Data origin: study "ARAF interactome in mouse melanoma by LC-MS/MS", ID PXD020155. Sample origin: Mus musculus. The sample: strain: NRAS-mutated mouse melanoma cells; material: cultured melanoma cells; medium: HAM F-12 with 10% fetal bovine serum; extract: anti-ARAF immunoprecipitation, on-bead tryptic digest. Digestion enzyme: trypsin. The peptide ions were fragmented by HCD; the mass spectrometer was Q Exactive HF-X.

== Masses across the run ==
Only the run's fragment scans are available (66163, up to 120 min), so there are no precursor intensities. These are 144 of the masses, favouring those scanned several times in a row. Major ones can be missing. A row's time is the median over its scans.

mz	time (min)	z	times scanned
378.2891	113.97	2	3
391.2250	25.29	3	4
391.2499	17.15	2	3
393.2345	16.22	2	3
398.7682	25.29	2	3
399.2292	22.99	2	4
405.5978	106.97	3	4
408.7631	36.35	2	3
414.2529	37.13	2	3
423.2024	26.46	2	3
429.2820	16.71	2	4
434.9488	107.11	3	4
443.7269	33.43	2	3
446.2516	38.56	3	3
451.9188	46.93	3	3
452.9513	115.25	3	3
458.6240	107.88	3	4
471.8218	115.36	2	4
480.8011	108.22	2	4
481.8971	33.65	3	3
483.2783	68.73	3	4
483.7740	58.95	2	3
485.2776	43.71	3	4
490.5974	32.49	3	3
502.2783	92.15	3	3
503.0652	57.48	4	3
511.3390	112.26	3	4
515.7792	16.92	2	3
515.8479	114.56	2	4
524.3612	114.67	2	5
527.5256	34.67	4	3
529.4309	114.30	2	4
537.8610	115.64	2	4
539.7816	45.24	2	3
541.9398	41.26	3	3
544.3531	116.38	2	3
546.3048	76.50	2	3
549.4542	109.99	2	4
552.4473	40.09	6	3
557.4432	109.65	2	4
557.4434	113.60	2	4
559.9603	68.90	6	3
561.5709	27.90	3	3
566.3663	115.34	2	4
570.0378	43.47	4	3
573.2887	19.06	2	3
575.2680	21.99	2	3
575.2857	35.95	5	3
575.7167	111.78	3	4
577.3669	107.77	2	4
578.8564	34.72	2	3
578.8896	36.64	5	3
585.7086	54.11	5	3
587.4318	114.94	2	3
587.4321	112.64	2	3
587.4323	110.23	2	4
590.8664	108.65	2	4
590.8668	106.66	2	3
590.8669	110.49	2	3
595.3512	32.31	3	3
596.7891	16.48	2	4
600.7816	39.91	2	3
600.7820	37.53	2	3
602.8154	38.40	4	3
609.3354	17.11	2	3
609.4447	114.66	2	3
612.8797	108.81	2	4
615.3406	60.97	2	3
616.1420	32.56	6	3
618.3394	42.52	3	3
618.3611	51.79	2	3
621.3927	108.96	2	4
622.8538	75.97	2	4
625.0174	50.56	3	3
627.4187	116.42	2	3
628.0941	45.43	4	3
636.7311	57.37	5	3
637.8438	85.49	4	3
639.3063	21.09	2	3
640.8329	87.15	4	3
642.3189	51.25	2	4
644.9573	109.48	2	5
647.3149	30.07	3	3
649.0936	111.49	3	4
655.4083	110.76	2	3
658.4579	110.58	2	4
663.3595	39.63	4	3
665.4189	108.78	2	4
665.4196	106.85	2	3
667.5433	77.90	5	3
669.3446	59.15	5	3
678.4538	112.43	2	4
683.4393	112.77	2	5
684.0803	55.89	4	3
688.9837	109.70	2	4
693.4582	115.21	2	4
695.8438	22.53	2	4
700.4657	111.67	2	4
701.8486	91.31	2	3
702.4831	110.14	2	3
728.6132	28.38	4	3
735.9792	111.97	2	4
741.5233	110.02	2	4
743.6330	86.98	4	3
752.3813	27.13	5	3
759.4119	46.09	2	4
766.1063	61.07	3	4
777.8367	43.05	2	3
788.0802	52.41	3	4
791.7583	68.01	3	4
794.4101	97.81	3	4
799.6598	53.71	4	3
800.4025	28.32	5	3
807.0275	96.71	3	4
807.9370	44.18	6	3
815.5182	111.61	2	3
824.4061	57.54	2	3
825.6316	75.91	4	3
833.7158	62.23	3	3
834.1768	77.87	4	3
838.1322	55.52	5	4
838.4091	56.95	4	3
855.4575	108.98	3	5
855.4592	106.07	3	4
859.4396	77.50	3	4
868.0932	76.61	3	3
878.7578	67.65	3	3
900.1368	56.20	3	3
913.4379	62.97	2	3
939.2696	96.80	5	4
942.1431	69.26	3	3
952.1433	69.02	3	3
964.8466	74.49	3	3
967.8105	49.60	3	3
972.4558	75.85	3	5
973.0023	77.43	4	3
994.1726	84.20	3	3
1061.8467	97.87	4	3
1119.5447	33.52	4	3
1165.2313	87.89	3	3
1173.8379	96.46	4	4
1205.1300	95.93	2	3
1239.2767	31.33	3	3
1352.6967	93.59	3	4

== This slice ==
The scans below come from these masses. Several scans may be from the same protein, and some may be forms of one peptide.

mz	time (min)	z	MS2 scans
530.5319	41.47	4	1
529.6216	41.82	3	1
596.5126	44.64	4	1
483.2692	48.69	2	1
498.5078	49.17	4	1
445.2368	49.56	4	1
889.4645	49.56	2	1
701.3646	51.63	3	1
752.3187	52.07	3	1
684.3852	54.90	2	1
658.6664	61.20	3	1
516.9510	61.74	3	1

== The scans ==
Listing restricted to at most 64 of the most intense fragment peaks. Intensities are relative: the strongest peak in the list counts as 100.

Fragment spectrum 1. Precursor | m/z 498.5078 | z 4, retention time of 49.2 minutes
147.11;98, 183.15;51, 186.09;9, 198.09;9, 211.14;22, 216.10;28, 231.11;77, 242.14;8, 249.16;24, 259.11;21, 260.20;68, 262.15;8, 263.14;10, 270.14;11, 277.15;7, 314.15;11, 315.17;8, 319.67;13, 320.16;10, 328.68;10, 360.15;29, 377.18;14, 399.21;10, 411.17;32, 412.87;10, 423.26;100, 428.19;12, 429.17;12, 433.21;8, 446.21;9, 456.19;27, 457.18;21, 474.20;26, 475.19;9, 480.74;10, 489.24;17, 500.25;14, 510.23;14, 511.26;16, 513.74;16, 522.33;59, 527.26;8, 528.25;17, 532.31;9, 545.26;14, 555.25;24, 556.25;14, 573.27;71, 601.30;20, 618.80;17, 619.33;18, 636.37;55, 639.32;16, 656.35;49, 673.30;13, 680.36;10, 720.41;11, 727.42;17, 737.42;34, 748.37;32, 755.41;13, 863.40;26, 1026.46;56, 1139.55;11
Explained peaks:
1026.46 y8
656.35 b6
748.37 y6
863.40 y7
601.30 y5
727.42 a7
618.80 y10²⁺
511.26 b5-NH3
639.32 b6-NH3
513.74 y8²⁺
500.25 y4
319.67 b6-H2O²⁺
755.41 b7
1139.55 y9
320.16 b6-NH3²⁺
399.21 y3
412.87 y10³⁺
328.68 b6²⁺
262.15 y2
Suggested sequence: QGRSVQVPIYDFTTHSR
Certainty: 99%

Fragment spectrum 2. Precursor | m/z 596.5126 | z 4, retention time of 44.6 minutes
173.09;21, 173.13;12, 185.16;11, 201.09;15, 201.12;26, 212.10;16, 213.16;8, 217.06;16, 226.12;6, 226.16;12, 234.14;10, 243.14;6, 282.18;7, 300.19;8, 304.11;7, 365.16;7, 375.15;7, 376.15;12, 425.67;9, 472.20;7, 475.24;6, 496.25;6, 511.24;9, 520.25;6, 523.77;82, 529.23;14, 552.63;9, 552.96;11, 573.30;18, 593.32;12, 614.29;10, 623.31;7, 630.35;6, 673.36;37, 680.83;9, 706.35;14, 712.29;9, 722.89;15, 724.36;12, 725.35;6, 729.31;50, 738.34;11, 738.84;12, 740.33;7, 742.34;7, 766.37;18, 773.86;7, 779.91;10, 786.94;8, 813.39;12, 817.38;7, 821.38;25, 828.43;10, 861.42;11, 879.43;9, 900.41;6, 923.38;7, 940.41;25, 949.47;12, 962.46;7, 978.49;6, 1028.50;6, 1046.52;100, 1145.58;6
Explained peaks:
738.84 y13²⁺ M+1
593.32 y6
738.34 y13²⁺
680.83 y12²⁺
623.31 y11²⁺
817.38 y15²⁺
304.11 b3
472.20 b5
773.86 y14²⁺
375.15 b4
Suggested sequence: TSDAPYDSADDWSEHISSSGKK
Certainty: 90%
Looks chimeric with: AENKGNDPNVSLVPKDGTGWASK (4+, m/z 596.80): b2 201.09, y2 234.14, b6 614.29, y7 706.35, b7 729.31, y8 821.38, b9 940.41, y9 949.47, y10 1046.52

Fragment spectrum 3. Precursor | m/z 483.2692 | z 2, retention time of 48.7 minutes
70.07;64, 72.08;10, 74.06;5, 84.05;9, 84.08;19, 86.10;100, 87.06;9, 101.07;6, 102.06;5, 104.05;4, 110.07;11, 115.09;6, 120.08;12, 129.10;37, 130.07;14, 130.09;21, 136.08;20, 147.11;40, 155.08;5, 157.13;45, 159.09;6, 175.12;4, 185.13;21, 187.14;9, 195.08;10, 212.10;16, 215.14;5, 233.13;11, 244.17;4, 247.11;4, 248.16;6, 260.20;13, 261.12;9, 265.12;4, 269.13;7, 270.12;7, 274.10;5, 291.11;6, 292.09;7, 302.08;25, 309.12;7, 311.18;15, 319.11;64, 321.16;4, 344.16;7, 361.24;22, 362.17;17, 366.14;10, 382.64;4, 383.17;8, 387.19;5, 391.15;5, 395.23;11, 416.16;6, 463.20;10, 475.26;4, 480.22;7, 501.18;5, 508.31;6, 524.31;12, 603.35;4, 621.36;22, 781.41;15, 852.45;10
Explained peaks:
86.10 imm L/I
157.13 a2
147.11 y1
129.10 y1-H2O
185.13 b2
130.09 y1-NH3
84.08 imm K-NH3
781.41 y7
120.08 imm F
395.23 y3
852.45 y8
84.05 imm E-H2O
248.16 y2
508.31 y4
274.10 internal-GSE
387.19 internal-GSEL
102.06 imm E
74.06 imm T
Suggested sequence: LAGSELFTK
Certainty: 99%

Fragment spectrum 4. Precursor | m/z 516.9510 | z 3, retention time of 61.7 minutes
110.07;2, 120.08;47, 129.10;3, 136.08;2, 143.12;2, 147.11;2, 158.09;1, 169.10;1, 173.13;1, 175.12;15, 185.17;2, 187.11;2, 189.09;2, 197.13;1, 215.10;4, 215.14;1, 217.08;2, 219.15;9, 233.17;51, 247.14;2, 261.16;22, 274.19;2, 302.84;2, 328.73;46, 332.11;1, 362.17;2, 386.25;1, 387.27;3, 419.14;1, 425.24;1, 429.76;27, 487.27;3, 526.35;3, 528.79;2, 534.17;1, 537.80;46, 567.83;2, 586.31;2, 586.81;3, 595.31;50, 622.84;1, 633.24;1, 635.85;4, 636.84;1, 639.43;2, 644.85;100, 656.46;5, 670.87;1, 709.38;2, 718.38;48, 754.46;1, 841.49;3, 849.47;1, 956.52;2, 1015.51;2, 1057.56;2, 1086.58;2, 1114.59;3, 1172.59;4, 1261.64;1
Explained peaks:
644.85 y11²⁺
233.17 a2
595.31 y10²⁺
718.38 y12²⁺
120.08 imm F
328.73 y5²⁺
537.80 y9²⁺
429.76 y7²⁺
261.16 b2
175.12 y1
219.15 internal-FV-CO
656.46 y5
635.85 y11-H2O²⁺
1172.59 y10-NH3
215.10 internal-VD
387.27 y3
841.49 y7-NH3
487.27 y8²⁺
586.81 y10-H2O²⁺ M+1
526.35 y4-NH3
1057.56 y9-NH3
956.52 y8-NH3
217.08 internal-DT
586.31 y10-H2O²⁺
709.38 y12-H2O²⁺
247.14 internal-FV
639.43 y5-NH3
362.17 internal-FVD
274.19 y2
187.11 internal-VD-CO
189.09 internal-DT-CO
528.79 y9-H2O²⁺
158.09 y1-NH3
386.25 y6²⁺
754.46 y6-NH3
419.14 internal-DTDS
332.11 internal-DTD
Suggested sequence: IFVDTDSDIRLVR
Certainty: 99%

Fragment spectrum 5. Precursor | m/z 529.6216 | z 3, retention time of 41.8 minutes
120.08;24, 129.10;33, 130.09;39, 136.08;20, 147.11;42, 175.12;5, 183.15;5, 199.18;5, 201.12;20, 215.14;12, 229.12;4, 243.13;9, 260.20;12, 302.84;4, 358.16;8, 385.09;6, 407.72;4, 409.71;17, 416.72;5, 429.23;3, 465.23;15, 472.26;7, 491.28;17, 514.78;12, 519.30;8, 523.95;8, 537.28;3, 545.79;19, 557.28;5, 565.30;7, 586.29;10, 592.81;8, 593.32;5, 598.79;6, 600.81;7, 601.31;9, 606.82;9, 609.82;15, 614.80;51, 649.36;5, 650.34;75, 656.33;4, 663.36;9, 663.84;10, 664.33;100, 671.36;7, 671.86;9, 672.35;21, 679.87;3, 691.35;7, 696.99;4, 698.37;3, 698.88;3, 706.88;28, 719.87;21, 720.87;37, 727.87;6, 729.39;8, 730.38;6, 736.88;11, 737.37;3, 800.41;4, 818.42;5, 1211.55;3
Explained peaks:
664.33 b12²⁺
614.80 b11²⁺
147.11 y1
130.09 y1-NH3
720.87 b13²⁺
129.10 y1-H2O
201.12 a2
491.28 y13³⁺
465.23 b8²⁺
215.14 internal-IE-CO
260.20 y2
586.29 b10²⁺
243.13 internal-IE
671.86 y12-NH3²⁺ M+1
358.16 internal-DIE
523.95 precursor-NH3³⁺
671.36 y12-NH3²⁺
229.12 b2
407.72 b7²⁺
679.87 y12²⁺
Suggested sequence: DISERGRDIEGVIK
Certainty: 98%

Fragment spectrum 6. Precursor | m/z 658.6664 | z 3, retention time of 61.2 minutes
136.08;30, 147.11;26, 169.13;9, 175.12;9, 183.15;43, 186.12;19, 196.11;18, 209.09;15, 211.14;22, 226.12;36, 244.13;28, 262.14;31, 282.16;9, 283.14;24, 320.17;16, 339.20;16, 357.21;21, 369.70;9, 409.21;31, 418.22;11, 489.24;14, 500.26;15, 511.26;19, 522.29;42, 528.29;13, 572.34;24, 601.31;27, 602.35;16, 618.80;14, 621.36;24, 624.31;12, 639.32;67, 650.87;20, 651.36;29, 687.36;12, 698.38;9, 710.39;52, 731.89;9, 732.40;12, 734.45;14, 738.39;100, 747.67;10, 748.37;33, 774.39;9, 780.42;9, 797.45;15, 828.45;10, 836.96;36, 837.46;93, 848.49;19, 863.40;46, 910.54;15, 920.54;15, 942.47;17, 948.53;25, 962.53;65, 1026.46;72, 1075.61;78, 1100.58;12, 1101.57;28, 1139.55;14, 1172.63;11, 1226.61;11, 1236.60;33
Against scan 1, the neutral mass is about 17.02 Da lighter. The peaks in common include scan 1's y4, y5, y6, y7, y8, y9 and y10²⁺. Moved by the same mass, divided by the ion's charge: scan 1's b6 to 639.32, b6²⁺ to 320.17, b7 to 738.39.
Explained peaks:
738.39 b7
1026.46 y8
639.32 b6
710.39 a7
863.40 y7
1236.60 y10
748.37 y6
136.08 imm Y
601.31 y5
948.53 b9
511.26 b5
320.17 b6²⁺
920.54 a9
500.26 y4
1139.55 y9
618.80 y10²⁺
489.24 internal-PIYD
1226.61 b11
418.22 b8²⁺
369.70 b7²⁺
175.12 y1
Suggested sequence: [Gln->pyro-Glu]-QGRSVQVPIYDFTTHSR
Certainty: 99%

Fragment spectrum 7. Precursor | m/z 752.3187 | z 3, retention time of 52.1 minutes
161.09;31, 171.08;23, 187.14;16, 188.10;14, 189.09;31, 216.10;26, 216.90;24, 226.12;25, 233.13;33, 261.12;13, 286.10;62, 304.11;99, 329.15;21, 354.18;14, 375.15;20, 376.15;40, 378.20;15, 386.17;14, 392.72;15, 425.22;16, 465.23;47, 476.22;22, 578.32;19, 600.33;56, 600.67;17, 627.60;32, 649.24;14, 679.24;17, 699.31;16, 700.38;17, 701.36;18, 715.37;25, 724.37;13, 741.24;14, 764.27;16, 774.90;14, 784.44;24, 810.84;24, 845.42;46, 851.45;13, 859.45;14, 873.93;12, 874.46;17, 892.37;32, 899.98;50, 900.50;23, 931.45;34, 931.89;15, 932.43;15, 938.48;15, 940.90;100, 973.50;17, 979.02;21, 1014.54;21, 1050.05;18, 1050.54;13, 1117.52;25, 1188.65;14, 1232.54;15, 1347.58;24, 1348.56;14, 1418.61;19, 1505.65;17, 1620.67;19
Relative to scan 2, the neutral mass is about 128.09 Da lighter. The peaks in common include that scan's b3 and b4. Moved by the same mass: scan 2's y6 to 465.23 (y5 here).
Explained peaks:
940.90 y17²⁺
304.11 b3
286.10 b3-H2O
465.23 y5
376.15 internal-PYD
931.45 y9
233.13 internal-PY-CO
892.37 y16²⁺
161.09 a2
189.09 b2
715.37 y7
1117.52 y10
1347.58 y12
810.84 y15²⁺
171.08 b2-H2O
375.15 b4
1620.67 y15
578.32 y6
1418.61 y13
1505.65 y14
425.22 internal-HISS
378.20 y4
931.89 y17-H2O²⁺
649.24 internal-PYDSAD
261.12 internal-PY
Suggested sequence: TSDAPYDSADDWSEHISSSGK
Certainty: 99%

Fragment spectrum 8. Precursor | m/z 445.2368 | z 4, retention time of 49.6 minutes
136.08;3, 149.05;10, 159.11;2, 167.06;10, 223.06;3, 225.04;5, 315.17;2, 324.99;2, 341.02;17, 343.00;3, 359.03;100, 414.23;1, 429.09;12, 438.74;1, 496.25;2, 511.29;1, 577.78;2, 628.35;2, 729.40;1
Explained peaks:
136.08 imm Y
315.17 b3
577.78 y9²⁺
159.11 a2
496.25 y8²⁺
628.35 y5
414.23 b4
438.74 y7²⁺
511.29 b5
729.40 y6
Suggested sequence: SVQVPIYDFTTHSRK
Certainty: 90%

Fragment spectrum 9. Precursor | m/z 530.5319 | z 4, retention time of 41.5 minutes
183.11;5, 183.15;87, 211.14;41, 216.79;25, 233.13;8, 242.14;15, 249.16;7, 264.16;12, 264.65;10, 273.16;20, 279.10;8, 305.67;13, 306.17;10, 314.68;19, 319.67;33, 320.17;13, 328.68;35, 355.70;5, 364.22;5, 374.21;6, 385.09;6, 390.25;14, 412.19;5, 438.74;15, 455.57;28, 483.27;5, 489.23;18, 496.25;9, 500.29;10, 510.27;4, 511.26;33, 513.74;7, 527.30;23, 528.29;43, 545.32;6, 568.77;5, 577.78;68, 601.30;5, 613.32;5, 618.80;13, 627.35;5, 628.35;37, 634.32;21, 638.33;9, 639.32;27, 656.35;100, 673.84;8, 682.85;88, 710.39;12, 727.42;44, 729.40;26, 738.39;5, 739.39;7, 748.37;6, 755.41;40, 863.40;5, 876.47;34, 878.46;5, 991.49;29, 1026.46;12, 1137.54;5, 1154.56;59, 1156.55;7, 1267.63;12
Against scan 1, this peptide measures about 128.10 Da heavier. The peaks in common include that scan's b6, b6²⁺ and b7. Shifted by that mass: scan 1's y2 to 390.25 (y3 here), y3 to 527.30 (y4 here), y4 to 628.35 (y5 here), y5 to 729.40 (y6 here), y6 to 876.47 (y7 here).
Explained peaks:
656.35 b6
682.85 y11²⁺
183.15 internal-PI-CO
577.78 y9²⁺
1154.56 y9
727.42 a7
528.29 b5
211.14 internal-PI
755.41 b7
628.35 y5
328.68 b6²⁺
876.47 y7
511.26 b5-NH3
319.67 b6-H2O²⁺
991.49 y8
455.57 y11³⁺
639.32 b6-NH3
729.40 y6
527.30 y4
634.32 y10²⁺
314.68 y5²⁺
489.23 internal-PIYD
438.74 y7²⁺
390.25 y3
320.17 b6-NH3²⁺
305.67 y5-H2O²⁺
264.16 y4²⁺
306.17 y5-NH3²⁺
500.29 a5
264.65 b5²⁺
496.25 y8²⁺
638.33 b6-H2O
673.84 y11-H2O²⁺
279.10 internal-YD
374.21 internal-PIY
613.32 b11-H2O²⁺
568.77 y9-H2O²⁺
412.19 b4-NH3
1137.54 y9-NH3
738.39 b7-NH3
510.27 b5-H2O
Suggested sequence: QGRSVQVPIYDFTTHSRK
Certainty: 99%

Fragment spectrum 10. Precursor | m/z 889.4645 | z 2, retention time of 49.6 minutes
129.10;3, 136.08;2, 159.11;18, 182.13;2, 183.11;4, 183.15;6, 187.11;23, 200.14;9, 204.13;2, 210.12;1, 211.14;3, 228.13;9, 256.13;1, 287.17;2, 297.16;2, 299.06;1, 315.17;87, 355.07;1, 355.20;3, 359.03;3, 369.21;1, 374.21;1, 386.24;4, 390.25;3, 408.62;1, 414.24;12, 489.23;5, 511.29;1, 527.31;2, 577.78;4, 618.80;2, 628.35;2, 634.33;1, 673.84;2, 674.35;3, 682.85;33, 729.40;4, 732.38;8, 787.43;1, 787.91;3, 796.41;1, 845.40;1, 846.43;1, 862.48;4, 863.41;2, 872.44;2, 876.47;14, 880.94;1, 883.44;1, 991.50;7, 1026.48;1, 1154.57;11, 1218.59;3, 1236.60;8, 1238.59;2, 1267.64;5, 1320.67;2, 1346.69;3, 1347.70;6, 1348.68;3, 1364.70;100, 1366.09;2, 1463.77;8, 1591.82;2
Same neutral mass as scan 8, at another charge and at about the same time. Shared peaks include that scan's b3, b4, b5, y5, y6 and y9²⁺.
Explained peaks:
1364.70 y11
315.17 b3
682.85 y11²⁺
187.11 b2
159.11 a2
876.47 y7
414.24 b4
1154.57 y9
200.14 internal-VQ-CO
228.13 internal-VQ
1463.77 y12
732.38 y12²⁺
991.50 y8
183.15 internal-PI-CO
489.23 internal-PIYD
1267.64 y10
386.24 a4
729.40 y6
577.78 y9²⁺
1346.69 y11-H2O
129.10 y1-H2O
211.14 internal-PI
787.91 y13-NH3²⁺
390.25 y3
674.35 y11-H2O²⁺ M+1
527.31 y4
287.17 a3
628.35 y5
297.16 b3-H2O
1591.82 y13
673.84 y11-H2O²⁺
136.08 imm Y
796.41 y13²⁺
511.29 b5
634.33 y10²⁺
374.21 internal-PIY
Suggested sequence: SVQVPIYDFTTHSRK
Certainty: 99%

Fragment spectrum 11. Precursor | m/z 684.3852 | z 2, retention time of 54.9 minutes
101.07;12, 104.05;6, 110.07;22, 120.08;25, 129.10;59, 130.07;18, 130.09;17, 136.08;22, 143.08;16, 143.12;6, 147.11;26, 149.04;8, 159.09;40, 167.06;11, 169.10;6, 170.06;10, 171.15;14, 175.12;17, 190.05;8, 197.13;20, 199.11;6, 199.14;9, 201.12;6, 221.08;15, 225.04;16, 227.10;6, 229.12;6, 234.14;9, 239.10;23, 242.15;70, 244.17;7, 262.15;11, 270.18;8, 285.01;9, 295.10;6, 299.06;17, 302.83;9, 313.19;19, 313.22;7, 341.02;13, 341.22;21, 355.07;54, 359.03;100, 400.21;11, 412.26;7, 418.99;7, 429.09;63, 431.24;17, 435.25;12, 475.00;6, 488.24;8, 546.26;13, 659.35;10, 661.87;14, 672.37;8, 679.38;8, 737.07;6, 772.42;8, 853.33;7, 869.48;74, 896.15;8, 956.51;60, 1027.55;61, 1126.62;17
Explained peaks:
869.48 y7
242.15 b3
1027.55 y9
956.51 y8
341.22 b4
431.24 y3
1126.62 y10
175.12 y1
143.08 b2
546.26 y4
435.25 y7²⁺
101.07 imm Q
659.35 y5
270.18 internal-AVV
313.22 a4
412.26 b5
Suggested sequence: AAVVASPLLDQQR
Certainty: 99%

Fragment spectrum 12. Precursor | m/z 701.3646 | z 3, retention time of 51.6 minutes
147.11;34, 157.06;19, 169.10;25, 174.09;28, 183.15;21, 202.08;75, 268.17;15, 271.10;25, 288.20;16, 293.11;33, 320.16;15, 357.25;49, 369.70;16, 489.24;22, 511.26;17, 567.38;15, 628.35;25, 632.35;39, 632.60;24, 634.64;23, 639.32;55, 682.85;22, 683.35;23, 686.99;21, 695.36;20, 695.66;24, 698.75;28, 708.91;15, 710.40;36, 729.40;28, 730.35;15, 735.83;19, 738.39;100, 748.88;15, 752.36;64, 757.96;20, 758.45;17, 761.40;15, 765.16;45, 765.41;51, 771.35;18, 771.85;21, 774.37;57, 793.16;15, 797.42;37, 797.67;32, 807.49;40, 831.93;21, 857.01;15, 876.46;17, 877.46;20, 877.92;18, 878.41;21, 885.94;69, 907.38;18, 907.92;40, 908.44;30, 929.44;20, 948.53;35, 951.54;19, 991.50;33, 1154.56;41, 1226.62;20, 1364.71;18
Compared with scan 9, the neutral mass is about 17.03 Da lighter. Shared peaks include scan 9's y5, y6, y7, y8, y9 and y11²⁺. Shifted by that mass, divided by the ion's charge: scan 9's b5 to 511.26, b6 to 639.32, b6²⁺ to 320.16, b7 to 738.39.
Explained peaks:
738.39 b7
639.32 b6
1154.56 y9
948.53 b9
147.11 y1
991.50 y8
729.40 y6
628.35 y5
683.35 y11²⁺ M+1
489.24 internal-PIYD
682.85 y11²⁺
1226.62 b11
695.36 precursor-H2O³⁺
1364.71 y11
876.46 y7
511.26 b5
369.70 b7²⁺
320.16 b6²⁺
Suggested sequence: [Gln->pyro-Glu]-QGRSVQVPIYDFTTHSRK
Certainty: 99%

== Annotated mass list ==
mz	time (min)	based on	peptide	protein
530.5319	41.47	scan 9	QGRSVQVPIYDFTTHSRK	Uckl1
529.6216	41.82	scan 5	DISERGRDIEGVIK	Uckl1
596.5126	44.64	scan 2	TSDAPYDSADDWSEHISSSGKK	Wac
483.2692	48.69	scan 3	LAGSELFTK	Zc3h13
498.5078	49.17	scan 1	QGRSVQVPIYDFTTHSR	Uckl1
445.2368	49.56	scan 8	SVQVPIYDFTTHSRK	Uckl1
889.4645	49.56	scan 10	SVQVPIYDFTTHSRK	Uckl1
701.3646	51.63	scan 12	[Gln->pyro-Glu]-QGRSVQVPIYDFTTHSRK	Uckl1
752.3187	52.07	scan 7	TSDAPYDSADDWSEHISSSGK	Wac
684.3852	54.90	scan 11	AAVVASPLLDQQR	Zc3h13
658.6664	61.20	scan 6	[Gln->pyro-Glu]-QGRSVQVPIYDFTTHSR	Uckl1
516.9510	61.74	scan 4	IFVDTDSDIRLVR	Uckl1

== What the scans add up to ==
- Scans 1, 4, 5, 6, 8, 9, 10 and 12: 5 peptides of Uridine-cytidine kinase-like 1 (Uckl1, Q91YL3). These scans cover residues 174-191, 224-236 and 241-254 of its 548 residues.
- Scans 2 and 7: 2 peptides of WW domain-containing adapter protein with coiled-coil (Wac, Q924H7). These scans cover residues 124-145 of its 646 residues.
- Scans 3 and 11: 2 peptides of Zinc finger CCCH domain-containing protein 13 (Zc3h13, E9Q784). These scans cover residues 237-249 and 1597-1605 of its 1729 residues.